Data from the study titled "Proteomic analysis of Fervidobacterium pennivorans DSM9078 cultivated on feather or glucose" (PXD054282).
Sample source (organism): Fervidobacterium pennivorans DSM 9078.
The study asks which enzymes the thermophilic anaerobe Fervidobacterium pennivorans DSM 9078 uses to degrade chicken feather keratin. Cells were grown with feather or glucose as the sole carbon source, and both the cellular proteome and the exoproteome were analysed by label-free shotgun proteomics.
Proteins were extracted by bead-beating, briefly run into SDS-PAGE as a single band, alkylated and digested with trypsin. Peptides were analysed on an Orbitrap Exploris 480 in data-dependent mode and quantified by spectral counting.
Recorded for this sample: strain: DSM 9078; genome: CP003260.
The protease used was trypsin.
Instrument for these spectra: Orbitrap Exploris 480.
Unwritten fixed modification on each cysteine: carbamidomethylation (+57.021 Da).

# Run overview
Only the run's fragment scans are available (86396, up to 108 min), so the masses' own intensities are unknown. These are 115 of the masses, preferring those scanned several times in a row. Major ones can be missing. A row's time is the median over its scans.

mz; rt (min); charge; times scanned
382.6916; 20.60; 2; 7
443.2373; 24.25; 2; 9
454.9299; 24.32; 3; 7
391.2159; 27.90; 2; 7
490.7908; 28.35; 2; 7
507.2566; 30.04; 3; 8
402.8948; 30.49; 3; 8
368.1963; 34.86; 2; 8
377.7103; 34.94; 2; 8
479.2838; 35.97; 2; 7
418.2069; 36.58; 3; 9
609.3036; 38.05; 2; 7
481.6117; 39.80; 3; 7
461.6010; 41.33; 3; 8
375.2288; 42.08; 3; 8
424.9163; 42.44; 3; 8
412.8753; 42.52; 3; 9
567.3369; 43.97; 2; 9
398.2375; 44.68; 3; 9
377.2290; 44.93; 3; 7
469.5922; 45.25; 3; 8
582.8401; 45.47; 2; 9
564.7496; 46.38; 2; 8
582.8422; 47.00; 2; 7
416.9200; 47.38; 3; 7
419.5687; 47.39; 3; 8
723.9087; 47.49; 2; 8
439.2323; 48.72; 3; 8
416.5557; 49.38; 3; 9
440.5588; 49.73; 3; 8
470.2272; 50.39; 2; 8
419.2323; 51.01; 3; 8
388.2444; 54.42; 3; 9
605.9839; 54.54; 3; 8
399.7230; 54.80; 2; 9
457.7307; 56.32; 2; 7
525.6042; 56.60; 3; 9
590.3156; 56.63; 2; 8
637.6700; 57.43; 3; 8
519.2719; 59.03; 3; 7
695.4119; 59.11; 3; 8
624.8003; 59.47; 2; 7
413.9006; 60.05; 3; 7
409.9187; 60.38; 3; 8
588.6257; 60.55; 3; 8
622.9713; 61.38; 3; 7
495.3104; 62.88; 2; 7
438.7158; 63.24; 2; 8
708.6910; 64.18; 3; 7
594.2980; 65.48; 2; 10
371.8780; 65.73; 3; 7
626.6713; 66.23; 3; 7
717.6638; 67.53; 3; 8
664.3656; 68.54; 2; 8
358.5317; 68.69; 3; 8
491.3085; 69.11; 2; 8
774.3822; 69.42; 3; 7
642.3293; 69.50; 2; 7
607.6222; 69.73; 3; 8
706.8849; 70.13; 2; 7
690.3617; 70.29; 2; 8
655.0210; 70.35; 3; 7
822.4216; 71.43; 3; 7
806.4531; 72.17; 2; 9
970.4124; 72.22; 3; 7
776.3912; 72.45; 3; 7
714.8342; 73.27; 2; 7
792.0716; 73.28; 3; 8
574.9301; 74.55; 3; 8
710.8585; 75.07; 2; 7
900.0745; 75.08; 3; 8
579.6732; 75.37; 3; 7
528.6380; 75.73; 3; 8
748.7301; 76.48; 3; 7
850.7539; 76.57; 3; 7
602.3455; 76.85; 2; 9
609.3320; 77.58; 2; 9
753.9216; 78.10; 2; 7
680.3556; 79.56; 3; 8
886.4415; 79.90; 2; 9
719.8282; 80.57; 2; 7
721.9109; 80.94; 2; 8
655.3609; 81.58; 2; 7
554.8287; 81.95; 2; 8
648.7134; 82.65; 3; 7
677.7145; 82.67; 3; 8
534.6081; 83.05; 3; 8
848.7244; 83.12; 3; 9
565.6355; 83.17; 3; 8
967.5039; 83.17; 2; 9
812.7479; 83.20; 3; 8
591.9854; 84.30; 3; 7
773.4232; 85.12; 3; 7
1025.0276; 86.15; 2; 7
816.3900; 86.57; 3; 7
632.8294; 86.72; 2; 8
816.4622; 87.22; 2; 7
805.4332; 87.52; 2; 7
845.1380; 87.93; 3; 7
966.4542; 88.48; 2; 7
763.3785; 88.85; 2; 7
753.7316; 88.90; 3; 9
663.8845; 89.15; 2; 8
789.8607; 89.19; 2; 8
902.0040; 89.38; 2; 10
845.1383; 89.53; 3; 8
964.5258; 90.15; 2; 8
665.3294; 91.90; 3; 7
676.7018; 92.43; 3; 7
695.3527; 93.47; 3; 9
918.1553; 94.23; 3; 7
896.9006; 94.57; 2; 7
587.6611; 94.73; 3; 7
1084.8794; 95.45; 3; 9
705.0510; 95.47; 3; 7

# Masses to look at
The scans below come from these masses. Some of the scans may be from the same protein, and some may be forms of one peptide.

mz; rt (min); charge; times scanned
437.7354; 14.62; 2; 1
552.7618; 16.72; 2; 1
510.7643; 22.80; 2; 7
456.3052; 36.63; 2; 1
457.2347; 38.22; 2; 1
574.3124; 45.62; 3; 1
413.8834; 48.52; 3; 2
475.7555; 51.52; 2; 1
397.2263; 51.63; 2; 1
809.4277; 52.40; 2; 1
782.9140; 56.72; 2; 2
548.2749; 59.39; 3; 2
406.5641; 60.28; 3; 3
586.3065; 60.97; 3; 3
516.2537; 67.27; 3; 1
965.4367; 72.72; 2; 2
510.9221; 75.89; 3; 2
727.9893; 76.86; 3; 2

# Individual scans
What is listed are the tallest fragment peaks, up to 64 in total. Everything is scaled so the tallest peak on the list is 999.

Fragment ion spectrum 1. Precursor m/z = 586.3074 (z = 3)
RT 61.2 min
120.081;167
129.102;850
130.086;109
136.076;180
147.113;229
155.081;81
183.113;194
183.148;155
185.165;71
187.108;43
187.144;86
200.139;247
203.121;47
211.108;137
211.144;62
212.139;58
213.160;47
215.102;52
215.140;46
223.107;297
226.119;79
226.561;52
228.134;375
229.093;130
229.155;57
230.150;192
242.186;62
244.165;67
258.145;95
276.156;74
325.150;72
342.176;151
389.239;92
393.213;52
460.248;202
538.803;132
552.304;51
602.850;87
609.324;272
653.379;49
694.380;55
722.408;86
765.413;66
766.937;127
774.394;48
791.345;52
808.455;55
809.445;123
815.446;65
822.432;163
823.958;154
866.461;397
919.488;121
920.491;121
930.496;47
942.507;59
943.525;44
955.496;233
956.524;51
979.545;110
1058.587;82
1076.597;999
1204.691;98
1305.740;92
Peak assignments: [(147.11, "y1 +K"), (791.35, "y7"), (211.14, "b2 +LP"), (129.10, "y1-H2O"), (130.09, "y1-NH3"), (765.41, "b7-NH3"), (183.15, "a2")]
Proposed peptide: LPSNLKEALNEAENSK 60%
Source protein: Glutamine synthetase (Ferpe_0791, H9UBL4), if the peptide is right

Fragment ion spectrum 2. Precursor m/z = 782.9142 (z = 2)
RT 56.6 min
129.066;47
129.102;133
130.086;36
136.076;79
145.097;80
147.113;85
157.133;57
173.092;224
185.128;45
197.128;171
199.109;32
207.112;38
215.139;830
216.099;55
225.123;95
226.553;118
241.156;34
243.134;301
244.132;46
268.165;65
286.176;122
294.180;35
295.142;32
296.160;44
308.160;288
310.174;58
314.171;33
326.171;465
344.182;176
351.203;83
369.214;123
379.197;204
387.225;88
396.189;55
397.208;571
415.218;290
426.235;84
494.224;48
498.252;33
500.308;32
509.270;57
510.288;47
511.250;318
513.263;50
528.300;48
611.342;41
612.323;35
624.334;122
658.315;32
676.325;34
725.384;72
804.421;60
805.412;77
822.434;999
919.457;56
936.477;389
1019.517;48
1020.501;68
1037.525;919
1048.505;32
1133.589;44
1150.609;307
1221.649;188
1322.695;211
Peak assignments: [(147.11, "y1 +K"), (310.17, "y2 +Y"), (397.21, "y3 +S"), (511.25, "y4 +N"), (624.33, "y5 +I"), (725.38, "y6 +T"), (822.43, "y7 +P"), (936.48, "y8 +N"), (1037.53, "y9 +T"), (1150.61, "y10 +I"), (1221.65, "y11 +A"), (1322.70, "y12 +T"), (243.13, "b2 +EI"), (344.18, "b3 +T"), (415.22, "b4 +A"), (528.30, "b5 +I"), (129.10, "y1-H2O"), (130.09, "y1-NH3"), (379.20, "y3-H2O"), (494.22, "y4-NH3"), (804.42, "y7-H2O"), (805.41, "y7-NH3"), (919.46, "y8-NH3"), (1019.52, "y9-H2O"), (1020.50, "y9-NH3"), (1133.59, "y10-NH3"), (225.12, "b2-H2O"), (326.17, "b3-H2O"), (510.29, "b5-H2O"), (611.34, "b6-H2O"), (215.14, "a2"), (387.23, "a4"), (500.31, "a5"), (145.10, "internal TA-CO"), (157.13, "internal AI-CO"), (173.09, "internal TA"), (185.13, "internal AI"), (199.11, "internal PT"), (216.10, "internal TN"), (268.17, "internal ITA-H2O"), (286.18, "internal ITA"), (426.24, "internal ITNP"), (513.26, "internal PTINS"), (676.33, "internal PTINSY"), (136.08, "immonium Y")]
Proposed peptide: EITAITNPTINSYK 99%
Source protein: Glutamine synthetase (Ferpe_0791, H9UBL4)

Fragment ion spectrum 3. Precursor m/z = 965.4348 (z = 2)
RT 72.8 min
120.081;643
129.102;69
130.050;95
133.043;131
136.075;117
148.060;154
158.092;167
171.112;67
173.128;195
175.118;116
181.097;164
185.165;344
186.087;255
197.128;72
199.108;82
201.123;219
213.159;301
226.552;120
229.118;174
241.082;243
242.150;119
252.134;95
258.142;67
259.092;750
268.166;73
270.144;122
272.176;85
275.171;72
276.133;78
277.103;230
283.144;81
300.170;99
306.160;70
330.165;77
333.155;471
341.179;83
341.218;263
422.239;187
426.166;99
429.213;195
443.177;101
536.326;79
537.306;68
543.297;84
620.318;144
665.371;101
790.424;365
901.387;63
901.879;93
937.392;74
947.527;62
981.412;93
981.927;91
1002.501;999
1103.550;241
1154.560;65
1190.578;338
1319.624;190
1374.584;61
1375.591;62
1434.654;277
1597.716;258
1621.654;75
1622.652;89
Peak assignments: [(175.12, "y1 +R"), (306.16, "y2 +M"), (620.32, "y5 +SQV"), (790.42, "y7 +GI"), (1002.50, "y9 +PD"), (1103.55, "y10 +T"), (1190.58, "y11 +S"), (1319.62, "y12 +E"), (1434.65, "y13 +D"), (1597.72, "y14 +Y"), (186.09, "b2 +NA"), (333.16, "b3 +F"), (158.09, "a2"), (171.11, "internal GI"), (173.13, "internal IS-CO"), (181.10, "internal TP-H2O"), (199.11, "internal TP"), (201.12, "internal IS"), (426.17, "internal FYD"), (120.08, "immonium F"), (136.08, "immonium Y")]
Proposed peptide: NAFYDESTPDGISQVMR 99%
Source protein: Glutamine synthetase (Ferpe_0791, H9UBL4)

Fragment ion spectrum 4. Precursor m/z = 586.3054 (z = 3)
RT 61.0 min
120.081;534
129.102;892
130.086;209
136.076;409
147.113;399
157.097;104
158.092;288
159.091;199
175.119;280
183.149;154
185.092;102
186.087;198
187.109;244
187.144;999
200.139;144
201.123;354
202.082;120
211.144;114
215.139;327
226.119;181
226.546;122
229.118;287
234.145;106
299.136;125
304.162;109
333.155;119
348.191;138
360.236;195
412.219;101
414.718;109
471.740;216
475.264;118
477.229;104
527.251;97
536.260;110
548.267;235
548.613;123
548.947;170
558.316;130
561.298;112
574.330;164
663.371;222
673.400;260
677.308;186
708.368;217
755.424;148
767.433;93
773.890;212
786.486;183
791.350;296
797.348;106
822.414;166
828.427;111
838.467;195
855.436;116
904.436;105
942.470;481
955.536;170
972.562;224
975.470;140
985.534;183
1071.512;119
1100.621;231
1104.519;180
Peak assignments: [(147.11, "y1 +K"), (234.15, "y2 +S"), (348.19, "y3 +N"), (477.23, "y4 +E"), (548.27, "y5 +A"), (677.31, "y6 +E"), (791.35, "y7 +N"), (904.44, "y8 +L"), (975.47, "y9 +A"), (1104.52, "y10 +E"), (773.89, "y14++"), (822.41, "y15++ +P"), (548.61, "y15+++"), (211.14, "b2 +LP"), (412.22, "b4 +SN"), (129.10, "y1-H2O"), (130.09, "y1-NH3"), (183.15, "a2"), (299.14, "internal PSN"), (548.95, "y15+++ isotope")]
Proposed peptide: LPSNLKEALNEAENSK 99%
Source protein: Glutamine synthetase (Ferpe_0791, H9UBL4)

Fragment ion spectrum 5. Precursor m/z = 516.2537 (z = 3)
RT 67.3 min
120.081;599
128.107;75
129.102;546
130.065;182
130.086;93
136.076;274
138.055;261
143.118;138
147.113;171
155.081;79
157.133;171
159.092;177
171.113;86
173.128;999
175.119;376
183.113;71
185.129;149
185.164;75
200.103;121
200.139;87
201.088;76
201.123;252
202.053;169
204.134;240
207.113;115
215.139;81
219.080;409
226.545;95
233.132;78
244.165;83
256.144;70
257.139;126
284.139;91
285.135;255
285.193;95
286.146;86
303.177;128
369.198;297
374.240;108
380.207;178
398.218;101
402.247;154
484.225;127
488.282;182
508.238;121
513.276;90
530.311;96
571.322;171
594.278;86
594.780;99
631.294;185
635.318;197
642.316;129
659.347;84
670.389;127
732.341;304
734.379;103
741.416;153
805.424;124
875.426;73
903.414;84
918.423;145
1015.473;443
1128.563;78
Peak assignments: [(175.12, "y1 +R"), (369.20, "y3 +GH"), (484.23, "y4 +D"), (631.29, "y5 +F"), (732.34, "y6 +T"), (918.42, "y7 +W"), (1015.47, "y8 +P"), (508.24, "y8++"), (1128.56, "y9 +L"), (201.12, "b2 +TV"), (183.11, "b2-H2O"), (173.13, "a2"), (244.17, "a3"), (120.08, "immonium F"), (159.09, "immonium W")]
Proposed peptide: TVAM[+15.9949]LPWTFDGHR 99%
Source protein: Glutamine synthetase (Ferpe_0791, H9UBL4)

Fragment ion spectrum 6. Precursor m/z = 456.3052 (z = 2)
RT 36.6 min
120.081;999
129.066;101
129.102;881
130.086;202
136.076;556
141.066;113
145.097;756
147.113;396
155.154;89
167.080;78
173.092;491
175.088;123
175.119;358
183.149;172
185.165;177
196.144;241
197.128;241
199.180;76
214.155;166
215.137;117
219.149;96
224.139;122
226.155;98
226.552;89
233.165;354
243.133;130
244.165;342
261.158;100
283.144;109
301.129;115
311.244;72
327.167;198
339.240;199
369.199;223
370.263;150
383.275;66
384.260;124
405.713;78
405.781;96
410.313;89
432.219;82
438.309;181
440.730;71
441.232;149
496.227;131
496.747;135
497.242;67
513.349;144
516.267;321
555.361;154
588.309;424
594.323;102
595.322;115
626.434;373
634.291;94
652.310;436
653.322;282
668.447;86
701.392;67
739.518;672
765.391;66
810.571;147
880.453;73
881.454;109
Peak assignments: [(147.11, "y1 +K"), (244.17, "y2 +P"), (513.35, "y4 +RI"), (626.43, "y5 +I"), (739.52, "y6 +L"), (370.26, "y6++"), (405.78, "y7++ +A"), (173.09, "b2 +TA"), (555.36, "b5 +LIR"), (668.45, "b6 +I"), (129.10, "y1-H2O"), (130.09, "y1-NH3"), (226.16, "y2-H2O"), (339.24, "y3-H2O"), (145.10, "a2"), (383.28, "internal LIR")]
Proposed peptide: TALIRIPK 99%
Source protein: Glutamine synthetase (Ferpe_0791, H9UBL4)
Likely also present: QLLEAGVHFGHR (3+, m/z 455.25): y1 175.12, y3 369.20, y4 516.27, y5 653.32, y8 880.45

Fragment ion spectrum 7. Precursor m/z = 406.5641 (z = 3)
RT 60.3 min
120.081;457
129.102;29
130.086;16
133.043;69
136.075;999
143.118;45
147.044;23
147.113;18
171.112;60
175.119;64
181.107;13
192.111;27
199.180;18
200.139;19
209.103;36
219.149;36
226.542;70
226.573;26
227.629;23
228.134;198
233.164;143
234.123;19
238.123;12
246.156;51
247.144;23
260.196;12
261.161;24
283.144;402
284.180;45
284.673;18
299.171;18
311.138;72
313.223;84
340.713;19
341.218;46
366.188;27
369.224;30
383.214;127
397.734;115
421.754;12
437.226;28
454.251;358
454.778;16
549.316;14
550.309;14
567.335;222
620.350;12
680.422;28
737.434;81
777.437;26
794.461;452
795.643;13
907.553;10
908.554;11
Peak assignments: [(175.12, "y1 +R"), (246.16, "y2 +A"), (383.21, "y3 +H"), (192.11, "y3++"), (454.25, "y4 +A"), (227.63, "y4++"), (567.34, "y5 +I"), (680.42, "y6 +L"), (340.71, "y6++"), (737.43, "y7 +G"), (369.22, "y7++"), (794.46, "y8 +G"), (397.73, "y8++"), (907.55, "y9 +I"), (311.14, "b2 +YF"), (366.19, "y3-NH3"), (437.23, "y4-NH3"), (550.31, "y5-NH3"), (777.44, "y8-NH3"), (283.14, "a2"), (143.12, "internal IG-CO"), (171.11, "internal IG"), (181.11, "internal AH-CO"), (209.10, "internal AH"), (228.13, "internal IGG"), (233.16, "internal FI-CO"), (261.16, "internal FI"), (341.22, "internal IGGL"), (120.08, "immonium F"), (136.08, "immonium Y"), (908.55, "y9 isotope")]
Proposed peptide: YFIGGLIAHAR 99%
Source protein: Glutamine synthetase (Ferpe_0791, H9UBL4)

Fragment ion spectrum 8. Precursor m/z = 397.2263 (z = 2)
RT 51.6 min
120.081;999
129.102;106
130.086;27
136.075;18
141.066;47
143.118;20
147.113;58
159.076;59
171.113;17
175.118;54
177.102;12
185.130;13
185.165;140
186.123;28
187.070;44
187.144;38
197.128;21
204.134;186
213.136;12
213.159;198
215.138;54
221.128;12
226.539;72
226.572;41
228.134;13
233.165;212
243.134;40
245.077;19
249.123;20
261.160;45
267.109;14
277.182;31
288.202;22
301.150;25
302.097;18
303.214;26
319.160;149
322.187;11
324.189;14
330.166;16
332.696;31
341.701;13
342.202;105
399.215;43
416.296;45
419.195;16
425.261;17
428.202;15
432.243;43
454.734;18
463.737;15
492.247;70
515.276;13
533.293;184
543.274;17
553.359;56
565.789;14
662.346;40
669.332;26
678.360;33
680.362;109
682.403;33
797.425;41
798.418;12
Peak assignments: [(147.11, "y1 +K"), (204.13, "y2 +G"), (319.16, "y3 +D"), (432.24, "y4 +L"), (533.29, "y5 +T"), (680.36, "y6 +F"), (261.16, "b2 +LF"), (129.10, "y1-H2O"), (130.09, "y1-NH3"), (186.12, "y2-H2O"), (301.15, "y3-H2O"), (662.35, "y6-H2O"), (233.17, "a2"), (187.14, "internal TL-CO"), (197.13, "internal TL-H2O"), (215.14, "internal TL"), (221.13, "internal FT-CO"), (249.12, "internal FT"), (330.17, "internal TLD"), (120.08, "immonium F")]
Proposed peptide: LFTLDGK 99%
Source protein: Glutamine synthetase (Ferpe_0791, H9UBL4)

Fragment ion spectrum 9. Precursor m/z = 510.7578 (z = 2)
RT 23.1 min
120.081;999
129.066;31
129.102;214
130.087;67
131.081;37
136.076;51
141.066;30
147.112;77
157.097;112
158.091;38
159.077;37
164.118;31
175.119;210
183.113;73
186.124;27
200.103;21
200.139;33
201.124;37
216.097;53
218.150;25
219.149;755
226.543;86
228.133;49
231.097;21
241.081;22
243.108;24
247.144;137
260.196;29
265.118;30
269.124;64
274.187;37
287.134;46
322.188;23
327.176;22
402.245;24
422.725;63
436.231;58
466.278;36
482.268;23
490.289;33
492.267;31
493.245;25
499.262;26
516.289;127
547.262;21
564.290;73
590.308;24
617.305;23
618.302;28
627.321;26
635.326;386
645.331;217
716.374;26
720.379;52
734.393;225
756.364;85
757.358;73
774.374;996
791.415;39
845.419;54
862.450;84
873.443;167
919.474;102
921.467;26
Peak assignments: [(175.12, "y1 +R"), (274.19, "y2 +V"), (402.25, "y3 +Q"), (516.29, "y4 +N"), (645.33, "y5 +E"), (774.37, "y6 +E"), (873.44, "y7 +V"), (247.14, "b2 +FV"), (158.09, "y1-NH3"), (499.26, "y4-NH3"), (627.32, "y5-H2O"), (756.36, "y6-H2O"), (219.15, "a2"), (243.11, "internal NQ"), (120.08, "immonium F")]
Proposed peptide: FVEENQVR 99%
Source protein: Glutamine synthetase (Ferpe_0791, H9UBL4)
Likely also present: VGAATETELK (2+, m/z 509.77): y1 147.11, b2 157.10, b3 228.13, y2 260.20, y4 490.29, y6 720.38, y7 791.42, y8 862.45, y9 919.47

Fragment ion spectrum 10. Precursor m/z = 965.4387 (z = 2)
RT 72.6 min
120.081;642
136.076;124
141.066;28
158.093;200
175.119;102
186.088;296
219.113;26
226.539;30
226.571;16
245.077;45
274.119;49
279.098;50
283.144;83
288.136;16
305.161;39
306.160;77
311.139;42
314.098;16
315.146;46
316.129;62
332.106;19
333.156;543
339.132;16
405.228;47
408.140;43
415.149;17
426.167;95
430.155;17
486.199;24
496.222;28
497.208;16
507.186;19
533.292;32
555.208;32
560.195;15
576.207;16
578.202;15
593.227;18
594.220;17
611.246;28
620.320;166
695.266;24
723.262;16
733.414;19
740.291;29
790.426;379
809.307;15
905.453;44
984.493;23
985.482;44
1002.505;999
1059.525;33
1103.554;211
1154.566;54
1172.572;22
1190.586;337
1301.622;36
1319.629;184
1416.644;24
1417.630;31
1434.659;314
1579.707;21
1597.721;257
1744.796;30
The same precursor as scan 3 and at about the same time. Recurring here: that scan's y5, y7, y9, y10, y11, y12, y13 and y14.
Peak assignments: [(175.12, "y1 +R"), (306.16, "y2 +M"), (405.23, "y3 +V"), (533.29, "y4 +Q"), (620.32, "y5 +S"), (790.43, "y7 +GI"), (905.45, "y8 +D"), (1002.51, "y9 +P"), (1103.55, "y10 +T"), (1190.59, "y11 +S"), (1319.63, "y12 +E"), (1434.66, "y13 +D"), (1597.72, "y14 +Y"), (1744.80, "y15 +F"), (186.09, "b2 +NA"), (333.16, "b3 +F"), (496.22, "b4 +Y"), (611.25, "b5 +D"), (740.29, "b6 +E"), (984.49, "y9-H2O"), (985.48, "y9-NH3"), (1172.57, "y11-H2O"), (1301.62, "y12-H2O"), (1416.64, "y13-H2O"), (1417.63, "y13-NH3"), (1579.71, "y14-H2O"), (315.15, "b3-H2O"), (316.13, "b3-NH3"), (594.22, "b5-NH3"), (723.26, "b6-NH3"), (809.31, "b7-H2O"), (158.09, "a2"), (305.16, "a3"), (219.11, "internal AF"), (245.08, "internal DE"), (279.10, "internal YD"), (283.14, "internal FY-CO"), (311.14, "internal FY"), (408.14, "internal YDE"), (426.17, "internal FYD"), (555.21, "internal FYDE"), (120.08, "immonium F"), (136.08, "immonium Y")]
Proposed peptide: NAFYDESTPDGISQVMR 99%
Source protein: Glutamine synthetase (Ferpe_0791, H9UBL4)

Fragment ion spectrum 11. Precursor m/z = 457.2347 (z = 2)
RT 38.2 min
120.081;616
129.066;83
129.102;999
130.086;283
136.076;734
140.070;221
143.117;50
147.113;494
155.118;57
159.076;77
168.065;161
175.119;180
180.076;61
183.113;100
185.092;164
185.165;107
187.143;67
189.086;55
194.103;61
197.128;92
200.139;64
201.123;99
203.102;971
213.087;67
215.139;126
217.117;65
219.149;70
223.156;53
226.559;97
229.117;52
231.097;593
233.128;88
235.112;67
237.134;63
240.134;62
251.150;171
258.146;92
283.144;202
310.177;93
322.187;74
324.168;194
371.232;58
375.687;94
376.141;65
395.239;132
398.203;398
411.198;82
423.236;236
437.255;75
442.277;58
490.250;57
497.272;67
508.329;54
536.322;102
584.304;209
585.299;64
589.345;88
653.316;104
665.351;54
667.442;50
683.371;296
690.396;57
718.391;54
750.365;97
Peak assignments: [(398.20, "y3 +HLE"), (497.27, "y4 +V"), (584.30, "y5 +S"), (683.37, "y6 +V"), (231.10, "b2 +TE"), (240.13, "y4-H2O++"), (213.09, "b2-H2O"), (203.10, "a2"), (324.17, "internal SVH"), (423.24, "internal VSVH")]
Proposed peptide: TEVSVHLE 99%
Source protein: Glutamine synthetase (Ferpe_0791, H9UBL4)

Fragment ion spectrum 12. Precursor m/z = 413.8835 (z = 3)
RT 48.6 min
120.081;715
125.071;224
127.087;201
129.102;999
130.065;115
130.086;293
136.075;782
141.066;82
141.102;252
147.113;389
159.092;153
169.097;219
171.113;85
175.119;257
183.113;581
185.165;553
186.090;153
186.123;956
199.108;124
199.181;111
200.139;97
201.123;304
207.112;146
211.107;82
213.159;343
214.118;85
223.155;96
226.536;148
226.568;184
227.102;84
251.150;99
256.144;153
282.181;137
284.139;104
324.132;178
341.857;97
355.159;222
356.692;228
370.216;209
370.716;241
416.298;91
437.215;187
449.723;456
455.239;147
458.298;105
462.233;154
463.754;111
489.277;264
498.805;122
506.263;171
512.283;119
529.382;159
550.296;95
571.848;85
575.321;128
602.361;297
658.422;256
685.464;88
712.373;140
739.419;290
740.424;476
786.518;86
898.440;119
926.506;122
Peak assignments: [(147.11, "y1 +K"), (462.23, "y3 +WE"), (575.32, "y4 +I"), (712.37, "y5 +H"), (356.69, "y5++"), (898.44, "y7 +GE"), (449.72, "y7++"), (506.26, "y8++ +L"), (129.10, "y1-H2O"), (130.09, "y1-NH3"), (211.11, "b2-H2O"), (201.12, "a2"), (159.09, "immonium W")]
Proposed peptide: EVLGEHIWEK 99%
Source protein: Glutamine synthetase (Ferpe_0791, H9UBL4)

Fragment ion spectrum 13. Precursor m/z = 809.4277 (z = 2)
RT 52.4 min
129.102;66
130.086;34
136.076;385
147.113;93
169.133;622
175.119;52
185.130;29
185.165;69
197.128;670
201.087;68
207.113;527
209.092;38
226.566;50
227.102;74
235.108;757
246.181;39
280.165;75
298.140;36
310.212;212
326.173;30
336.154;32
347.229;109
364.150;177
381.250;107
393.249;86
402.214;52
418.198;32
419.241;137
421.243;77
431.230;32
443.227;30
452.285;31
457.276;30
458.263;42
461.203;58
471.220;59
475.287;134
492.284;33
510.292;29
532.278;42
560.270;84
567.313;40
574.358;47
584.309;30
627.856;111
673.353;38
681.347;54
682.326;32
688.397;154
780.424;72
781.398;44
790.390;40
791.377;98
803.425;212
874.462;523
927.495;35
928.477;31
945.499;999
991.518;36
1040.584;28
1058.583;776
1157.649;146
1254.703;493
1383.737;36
Peak assignments: [(147.11, "y1 +K"), (246.18, "y2 +V"), (347.23, "y3 +T"), (475.29, "y4 +Q"), (574.36, "y5 +V"), (688.40, "y6 +N"), (803.43, "y7 +D"), (402.21, "y7++"), (874.46, "y8 +A"), (945.50, "y9 +A"), (1058.58, "y10 +I"), (1157.65, "y11 +V"), (1254.70, "y12 +P"), (627.86, "y12++"), (1383.74, "y13 +E"), (235.11, "b2 +YA"), (364.15, "b3 +E"), (461.20, "b4 +P"), (560.27, "b5 +V"), (673.35, "b6 +I"), (129.10, "y1-H2O"), (130.09, "y1-NH3"), (457.28, "y4-H2O"), (458.26, "y4-NH3"), (927.50, "y9-H2O"), (928.48, "y9-NH3"), (207.11, "a2"), (336.15, "a3"), (532.28, "a5"), (169.13, "internal PV-CO"), (185.13, "internal IA"), (197.13, "internal PV"), (201.09, "internal AE"), (209.09, "internal EP-H2O"), (227.10, "internal EP"), (298.14, "internal AEP"), (310.21, "internal PVI"), (326.17, "internal EPV"), (381.25, "internal PVIA"), (443.23, "internal NVQT"), (452.29, "internal PVIAA"), (567.31, "internal PVIAAD"), (136.08, "immonium Y")]
Proposed peptide: YAEPVIAADNVQTVK 99%
Source protein: Glutamine synthetase (Ferpe_0791, H9UBL4)

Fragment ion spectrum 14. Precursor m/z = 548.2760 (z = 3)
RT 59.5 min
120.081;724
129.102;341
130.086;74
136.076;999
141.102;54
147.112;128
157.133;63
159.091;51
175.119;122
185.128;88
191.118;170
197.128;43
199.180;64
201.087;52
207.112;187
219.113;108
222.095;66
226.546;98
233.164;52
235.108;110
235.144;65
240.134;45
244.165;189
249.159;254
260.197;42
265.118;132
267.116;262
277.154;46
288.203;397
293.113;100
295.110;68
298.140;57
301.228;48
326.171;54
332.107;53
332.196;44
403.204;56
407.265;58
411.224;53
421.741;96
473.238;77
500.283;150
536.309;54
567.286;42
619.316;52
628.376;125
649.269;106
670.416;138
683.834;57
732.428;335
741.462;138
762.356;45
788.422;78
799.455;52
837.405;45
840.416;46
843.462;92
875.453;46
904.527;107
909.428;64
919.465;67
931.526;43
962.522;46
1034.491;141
Peak assignments: [(175.12, "y1 +R"), (288.20, "y2 +L"), (500.28, "y4 +PD"), (628.38, "y5 +K"), (741.46, "y6 +L"), (904.53, "y7 +Y"), (619.32, "y10++ +SDM"), (683.83, "y11++ +E"), (277.15, "b2 +LY"), (567.29, "y9-NH3++"), (249.16, "a2"), (326.17, "internal PDL"), (332.11, "internal ESD"), (136.08, "immonium Y")]
Proposed peptide: LYESDMYLKPDLR 99%
Source protein: Glutamine synthetase (Ferpe_0791, H9UBL4)
Likely also present: YAQPVEFLK (2+, m/z 547.80): y1 147.11, b2 235.11, y2 260.20, y3 407.27, y4 536.31, y6 732.43, y8 931.53

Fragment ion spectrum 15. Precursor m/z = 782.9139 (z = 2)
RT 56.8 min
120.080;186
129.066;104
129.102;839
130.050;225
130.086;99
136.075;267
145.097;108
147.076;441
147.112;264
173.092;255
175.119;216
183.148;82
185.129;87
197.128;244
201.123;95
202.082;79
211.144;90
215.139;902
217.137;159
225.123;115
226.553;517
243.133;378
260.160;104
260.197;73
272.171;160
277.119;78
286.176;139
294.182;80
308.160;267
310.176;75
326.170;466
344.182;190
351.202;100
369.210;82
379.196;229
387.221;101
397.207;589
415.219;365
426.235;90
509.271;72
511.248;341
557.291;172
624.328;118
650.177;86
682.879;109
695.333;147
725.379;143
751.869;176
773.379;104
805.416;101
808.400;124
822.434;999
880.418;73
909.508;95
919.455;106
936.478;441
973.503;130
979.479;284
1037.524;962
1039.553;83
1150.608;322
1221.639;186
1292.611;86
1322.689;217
The same precursor as scan 2 and at about the same time. Recurring here: that scan's y5, y6, y7, y8, y9, y10, y11 and y12.
Peak assignments: [(147.11, "y1 +K"), (310.18, "y2 +Y"), (397.21, "y3 +S"), (511.25, "y4 +N"), (624.33, "y5 +I"), (725.38, "y6 +T"), (822.43, "y7 +P"), (936.48, "y8 +N"), (1037.52, "y9 +T"), (1150.61, "y10 +I"), (1221.64, "y11 +A"), (1322.69, "y12 +T"), (243.13, "b2 +EI"), (344.18, "b3 +T"), (415.22, "b4 +A"), (129.10, "y1-H2O"), (130.09, "y1-NH3"), (379.20, "y3-H2O"), (805.42, "y7-NH3"), (919.46, "y8-NH3"), (225.12, "b2-H2O"), (326.17, "b3-H2O"), (215.14, "a2"), (387.22, "a4"), (145.10, "internal TA-CO"), (173.09, "internal TA"), (185.13, "internal AI"), (202.08, "internal NS"), (286.18, "internal ITA"), (426.24, "internal ITNP"), (136.08, "immonium Y")]
Proposed peptide: EITAITNPTINSYK 99%
Source protein: Glutamine synthetase (Ferpe_0791, H9UBL4)

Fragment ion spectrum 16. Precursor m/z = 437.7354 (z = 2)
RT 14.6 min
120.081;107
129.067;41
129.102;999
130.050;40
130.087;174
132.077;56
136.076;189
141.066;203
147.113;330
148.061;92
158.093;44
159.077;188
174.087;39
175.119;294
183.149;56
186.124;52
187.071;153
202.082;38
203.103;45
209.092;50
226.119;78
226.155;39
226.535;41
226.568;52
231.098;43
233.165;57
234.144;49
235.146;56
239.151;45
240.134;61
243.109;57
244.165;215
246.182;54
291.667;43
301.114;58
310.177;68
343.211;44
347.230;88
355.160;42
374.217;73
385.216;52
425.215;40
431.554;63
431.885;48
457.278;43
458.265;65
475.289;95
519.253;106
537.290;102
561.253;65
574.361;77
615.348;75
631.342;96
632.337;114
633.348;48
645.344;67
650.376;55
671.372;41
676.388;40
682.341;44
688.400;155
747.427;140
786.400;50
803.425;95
Against scan 13, the neutral mass is about 743.38 Da lighter. The peaks in common include that scan's y1, y2, y3, y4, y5, y6 and y7.
Peak assignments: [(147.11, "y1 +K"), (246.18, "y2 +V"), (347.23, "y3 +T"), (475.29, "y4 +Q"), (574.36, "y5 +V"), (688.40, "y6 +N"), (803.43, "y7 +D"), (187.07, "b2 +AD"), (301.11, "b3 +N"), (129.10, "y1-H2O"), (130.09, "y1-NH3"), (457.28, "y4-H2O"), (458.27, "y4-NH3"), (671.37, "y6-NH3"), (786.40, "y7-NH3"), (159.08, "a2")]
Proposed peptide: ADNVQTVK 99%
Source protein: Glutamine synthetase (Ferpe_0791, H9UBL4)

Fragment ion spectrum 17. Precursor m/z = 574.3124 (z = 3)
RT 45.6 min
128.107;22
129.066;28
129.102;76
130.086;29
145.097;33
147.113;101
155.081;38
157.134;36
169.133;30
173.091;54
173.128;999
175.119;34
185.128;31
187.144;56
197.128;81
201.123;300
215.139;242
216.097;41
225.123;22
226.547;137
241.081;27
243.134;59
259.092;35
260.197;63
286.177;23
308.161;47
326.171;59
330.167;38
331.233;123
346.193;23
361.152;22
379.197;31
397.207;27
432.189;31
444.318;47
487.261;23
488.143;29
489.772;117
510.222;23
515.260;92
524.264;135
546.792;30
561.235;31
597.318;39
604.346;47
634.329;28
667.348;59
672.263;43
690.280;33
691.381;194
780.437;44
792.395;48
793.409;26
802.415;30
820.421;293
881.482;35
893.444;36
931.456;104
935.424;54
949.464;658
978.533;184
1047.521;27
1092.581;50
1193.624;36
Compared with scan 2, this peptide measures about 156.10 Da heavier. Shared peaks include that scan's b2. Shifted by that mass: scan 2's y4 to 667.35 (y5 here), y5 to 780.44 (y6 here), y6 to 881.48 (y7 here), y7 to 978.53 (y8 here), y8 to 1092.58 (y9 here).
Peak assignments: [(175.12, "y1 +R"), (667.35, "y5"), (780.44, "y6 +I"), (881.48, "y7 +T"), (978.53, "y8 +P"), (489.77, "y8++"), (1092.58, "y9 +N"), (546.79, "y9++"), (1193.62, "y10 +T"), (597.32, "y10++"), (243.13, "b2 +EI"), (225.12, "b2-H2O"), (326.17, "b3-H2O"), (397.21, "b4-H2O"), (215.14, "a2")]
Proposed peptide: EITAITNPTINSYKR 99%
Source protein: Glutamine synthetase (Ferpe_0791, H9UBL4)
Likely also present: SLEESCIALK (2+, m/z 575.29): y1 147.11, b2 201.12, y2 260.20, b3 330.17, y3 331.23, y4 444.32, y5 604.35, y6 691.38, y7 820.42, y8 949.46

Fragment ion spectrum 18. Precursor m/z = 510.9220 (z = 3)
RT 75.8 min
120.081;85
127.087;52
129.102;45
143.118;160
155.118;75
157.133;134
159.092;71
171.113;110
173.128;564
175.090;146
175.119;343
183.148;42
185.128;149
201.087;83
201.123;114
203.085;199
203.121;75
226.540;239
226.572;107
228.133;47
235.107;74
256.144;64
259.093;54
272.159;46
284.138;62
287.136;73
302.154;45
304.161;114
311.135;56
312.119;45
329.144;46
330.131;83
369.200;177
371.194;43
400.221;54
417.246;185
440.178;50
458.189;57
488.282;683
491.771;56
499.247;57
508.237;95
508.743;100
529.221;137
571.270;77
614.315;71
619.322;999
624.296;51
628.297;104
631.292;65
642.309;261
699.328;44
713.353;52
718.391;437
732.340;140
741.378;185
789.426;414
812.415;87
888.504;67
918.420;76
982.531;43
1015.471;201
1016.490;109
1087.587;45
Compared with scan 5, this peptide measures about 16.00 Da lighter. Shared peaks include that scan's b2, y1, y3, y5, y6, y7, y8 and y8++.
Peak assignments: [(175.12, "y1 +R"), (369.20, "y3 +GH"), (631.29, "y5 +FD"), (732.34, "y6 +T"), (918.42, "y7 +W"), (1015.47, "y8 +P"), (508.24, "y8++"), (201.12, "b2 +TV"), (272.16, "b3 +A"), (173.13, "a2"), (302.15, "internal VAM"), (120.08, "immonium F"), (159.09, "immonium W"), (508.74, "y8++ isotope")]
Proposed peptide: TVAMLPWTFDGHR 99%
Source protein: Glutamine synthetase (Ferpe_0791, H9UBL4)

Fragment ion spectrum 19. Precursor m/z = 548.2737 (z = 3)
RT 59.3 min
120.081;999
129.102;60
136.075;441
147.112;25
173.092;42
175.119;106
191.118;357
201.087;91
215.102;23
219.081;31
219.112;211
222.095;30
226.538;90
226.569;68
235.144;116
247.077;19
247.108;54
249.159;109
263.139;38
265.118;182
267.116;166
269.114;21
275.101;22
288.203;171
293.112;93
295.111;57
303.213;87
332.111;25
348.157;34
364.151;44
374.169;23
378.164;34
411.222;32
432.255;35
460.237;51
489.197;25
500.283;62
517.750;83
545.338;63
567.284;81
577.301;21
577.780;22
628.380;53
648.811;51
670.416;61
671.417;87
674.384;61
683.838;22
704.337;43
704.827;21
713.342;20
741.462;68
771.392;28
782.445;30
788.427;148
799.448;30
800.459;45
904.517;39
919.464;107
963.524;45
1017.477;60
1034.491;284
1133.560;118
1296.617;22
Same precursor as scan 14 and at about the same time. The peaks in common include that scan's y1, y2, y4, y5, y6, y7 and y11++.
Peak assignments: [(175.12, "y1 +R"), (288.20, "y2 +L"), (500.28, "y4 +PD"), (628.38, "y5 +K"), (741.46, "y6 +L"), (904.52, "y7 +Y"), (683.84, "y11++"), (1133.56, "y9-NH3"), (567.28, "y9-NH3++"), (249.16, "a2"), (332.11, "internal ESD"), (136.08, "immonium Y")]
Proposed peptide: LYESDMYLKPDLR 99%
Source protein: Glutamine synthetase (Ferpe_0791, H9UBL4)
Likely also present: FAEYVDMNELEKR (3+, m/z 548.60): b2 219.11, y2 303.21, b3 348.16, y3 432.26, y4 545.34, y5 674.38, y6 788.43, y7 919.46, y8 1034.49

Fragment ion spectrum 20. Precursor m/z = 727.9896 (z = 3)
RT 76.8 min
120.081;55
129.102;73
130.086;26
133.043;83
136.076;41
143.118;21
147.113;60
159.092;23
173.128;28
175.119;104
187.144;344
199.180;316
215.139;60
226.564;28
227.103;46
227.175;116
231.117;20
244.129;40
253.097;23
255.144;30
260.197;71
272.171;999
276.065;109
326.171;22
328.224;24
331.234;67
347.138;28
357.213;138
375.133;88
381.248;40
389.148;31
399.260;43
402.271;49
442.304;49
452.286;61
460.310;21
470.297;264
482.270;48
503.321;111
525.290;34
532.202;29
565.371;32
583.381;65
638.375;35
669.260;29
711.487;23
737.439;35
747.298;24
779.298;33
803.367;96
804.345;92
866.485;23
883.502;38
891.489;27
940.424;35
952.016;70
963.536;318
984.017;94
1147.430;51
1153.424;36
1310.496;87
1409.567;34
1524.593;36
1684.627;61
Peak assignments: [(175.12, "y1 +R"), (272.17, "y2 +P"), (803.37, "y7"), (940.42, "y8 +H"), (227.18, "b2 +II"), (255.14, "y2-NH3"), (199.18, "a2"), (375.13, "internal CDV"), (389.15, "internal ICD"), (532.20, "internal PFDGD"), (120.08, "immonium F"), (133.04, "immonium C(cam)"), (136.08, "immonium Y")]
Proposed peptide: IICDVYSDFEHPFDGDPR 90%
Source protein: Glutamine synthetase (Ferpe_0791, H9UBL4)

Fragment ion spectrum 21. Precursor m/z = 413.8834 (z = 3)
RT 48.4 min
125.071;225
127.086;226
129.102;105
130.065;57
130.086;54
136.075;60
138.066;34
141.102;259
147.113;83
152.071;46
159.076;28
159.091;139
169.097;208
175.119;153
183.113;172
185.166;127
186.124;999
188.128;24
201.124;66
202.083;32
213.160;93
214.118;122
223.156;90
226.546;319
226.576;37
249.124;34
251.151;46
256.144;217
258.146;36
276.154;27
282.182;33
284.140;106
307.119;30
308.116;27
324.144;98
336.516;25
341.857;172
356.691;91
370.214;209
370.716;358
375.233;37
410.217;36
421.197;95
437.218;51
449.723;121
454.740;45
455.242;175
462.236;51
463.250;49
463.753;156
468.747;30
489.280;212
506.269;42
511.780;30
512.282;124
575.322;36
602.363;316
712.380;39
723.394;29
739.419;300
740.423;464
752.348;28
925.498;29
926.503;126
Same precursor as scan 12 and at about the same time. Shared peaks include scan 12's y1, y3, y4, y5, y5++, y7++ and y8++.
Peak assignments: [(147.11, "y1 +K"), (276.15, "y2 +E"), (462.24, "y3 +W"), (575.32, "y4 +I"), (712.38, "y5 +H"), (356.69, "y5++"), (449.72, "y7++ +GE"), (506.27, "y8++ +L"), (129.10, "y1-H2O"), (130.09, "y1-NH3"), (258.15, "y2-H2O"), (201.12, "a2"), (159.09, "immonium W")]
Proposed peptide: EVLGEHIWEK 90%
Source protein: Glutamine synthetase (Ferpe_0791, H9UBL4)
Likely also present: NVPWHINSIR (3+, m/z 412.56): y1 175.12, b2 214.12, y3 375.23, y4 489.28, y5 602.36, y6 739.42, y7 925.50

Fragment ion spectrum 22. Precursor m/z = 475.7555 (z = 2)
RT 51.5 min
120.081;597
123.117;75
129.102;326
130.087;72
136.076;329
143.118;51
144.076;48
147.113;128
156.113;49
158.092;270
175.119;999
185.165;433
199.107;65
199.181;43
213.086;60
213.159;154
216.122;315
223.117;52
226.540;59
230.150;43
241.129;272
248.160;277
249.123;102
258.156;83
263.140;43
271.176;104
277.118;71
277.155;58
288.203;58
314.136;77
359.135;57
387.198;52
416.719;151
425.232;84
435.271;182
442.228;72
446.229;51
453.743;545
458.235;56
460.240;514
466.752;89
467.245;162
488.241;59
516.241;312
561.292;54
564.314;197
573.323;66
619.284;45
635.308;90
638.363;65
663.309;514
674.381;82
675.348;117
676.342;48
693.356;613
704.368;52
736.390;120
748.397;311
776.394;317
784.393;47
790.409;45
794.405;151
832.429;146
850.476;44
Peak assignments: [(175.12, "y1 +R"), (435.27, "y3 +LF"), (564.31, "y4 +E"), (693.36, "y5 +E"), (425.23, "y6++ +R"), (258.16, "b2 +TR"), (387.20, "b3 +E"), (516.24, "b4 +E"), (776.39, "b6 +LF"), (158.09, "y1-NH3"), (675.35, "y5-H2O"), (832.43, "y6-NH3"), (416.72, "y6-NH3++"), (241.13, "b2-NH3"), (748.40, "a6"), (466.75, "p-H2O++"), (467.25, "p-NH3++"), (120.08, "immonium F")]
Proposed peptide: TREELFR 50%; or TREEFLR 45%
Source protein: Glutamine synthetase (Ferpe_0791, H9UBL4), if the peptide is right

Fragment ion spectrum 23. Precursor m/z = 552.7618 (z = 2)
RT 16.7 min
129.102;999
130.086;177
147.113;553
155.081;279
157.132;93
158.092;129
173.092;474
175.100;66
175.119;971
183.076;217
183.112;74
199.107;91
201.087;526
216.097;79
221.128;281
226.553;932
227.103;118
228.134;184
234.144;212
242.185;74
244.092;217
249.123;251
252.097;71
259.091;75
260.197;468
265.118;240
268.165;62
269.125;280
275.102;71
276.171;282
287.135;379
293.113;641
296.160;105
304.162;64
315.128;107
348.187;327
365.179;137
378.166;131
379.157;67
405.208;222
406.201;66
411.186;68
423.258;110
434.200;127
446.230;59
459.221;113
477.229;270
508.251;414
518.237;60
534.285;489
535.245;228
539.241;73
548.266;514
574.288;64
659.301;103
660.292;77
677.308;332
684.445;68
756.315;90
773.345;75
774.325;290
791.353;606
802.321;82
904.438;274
Against scan 4, the neutral mass is about 652.39 Da lighter. Shared peaks include that scan's y1, y2, y3, y4, y5, y6, y7 and y8.
Peak assignments: [(147.11, "y1 +K"), (234.14, "y2 +S"), (348.19, "y3 +N"), (477.23, "y4 +E"), (548.27, "y5 +A"), (677.31, "y6 +E"), (791.35, "y7 +N"), (904.44, "y8 +L"), (201.09, "b2 +EA"), (129.10, "y1-H2O"), (130.09, "y1-NH3"), (459.22, "y4-H2O"), (659.30, "y6-H2O"), (773.35, "y7-H2O"), (774.33, "y7-NH3"), (183.08, "b2-H2O"), (296.16, "b3-H2O"), (411.19, "b4-NH3"), (539.24, "b5-H2O"), (173.09, "a2"), (315.13, "internal NEA")]
Proposed peptide: EALNEAENSK 99%
Source protein: Glutamine synthetase (Ferpe_0791, H9UBL4)

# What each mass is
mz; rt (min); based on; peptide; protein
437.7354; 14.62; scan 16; ADNVQTVK; Glutamine synthetase (H9UBL4)
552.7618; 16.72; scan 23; EALNEAENSK; Glutamine synthetase (H9UBL4)
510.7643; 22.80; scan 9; FVEENQVR; Glutamine synthetase (H9UBL4)
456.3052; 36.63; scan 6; TALIRIPK; Glutamine synthetase (H9UBL4)
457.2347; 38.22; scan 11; TEVSVHLE; Glutamine synthetase (H9UBL4)
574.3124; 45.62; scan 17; EITAITNPTINSYKR; Glutamine synthetase (H9UBL4)
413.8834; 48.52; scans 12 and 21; EVLGEHIWEK; Glutamine synthetase (H9UBL4)
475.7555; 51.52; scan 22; TREELFR (uncertain); Glutamine synthetase (H9UBL4), if the peptide is right
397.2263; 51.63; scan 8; LFTLDGK; Glutamine synthetase (H9UBL4)
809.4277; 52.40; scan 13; YAEPVIAADNVQTVK; Glutamine synthetase (H9UBL4)
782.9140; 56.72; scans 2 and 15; EITAITNPTINSYK; Glutamine synthetase (H9UBL4)
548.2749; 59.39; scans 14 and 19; LYESDMYLKPDLR; Glutamine synthetase (H9UBL4)
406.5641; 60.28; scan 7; YFIGGLIAHAR; Glutamine synthetase (H9UBL4)
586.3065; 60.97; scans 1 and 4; LPSNLKEALNEAENSK; Glutamine synthetase (H9UBL4)
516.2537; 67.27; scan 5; TVAM[+15.9949]LPWTFDGHR; Glutamine synthetase (H9UBL4)
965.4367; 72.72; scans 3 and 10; NAFYDESTPDGISQVMR; Glutamine synthetase (H9UBL4)
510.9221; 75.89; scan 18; TVAMLPWTFDGHR; Glutamine synthetase (H9UBL4)
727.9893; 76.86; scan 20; IICDVYSDFEHPFDGDPR; Glutamine synthetase (H9UBL4)

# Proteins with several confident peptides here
- Scans 2, 3, 4, 5, 6, 7, 8, 9, 10, 11, 12, 13, 14, 15, 16, 17, 18, 19, 20, 21 and 23: 16 peptides of Glutamine synthetase (Ferpe_0791, H9UBL4). These scans cover residues 15-22, 66-91, 95-112, 171-178, 202-216, 251-300, 319-326, 390-405 and 409-418 of its 445 residues. Scans 1 and 22 may belong here too.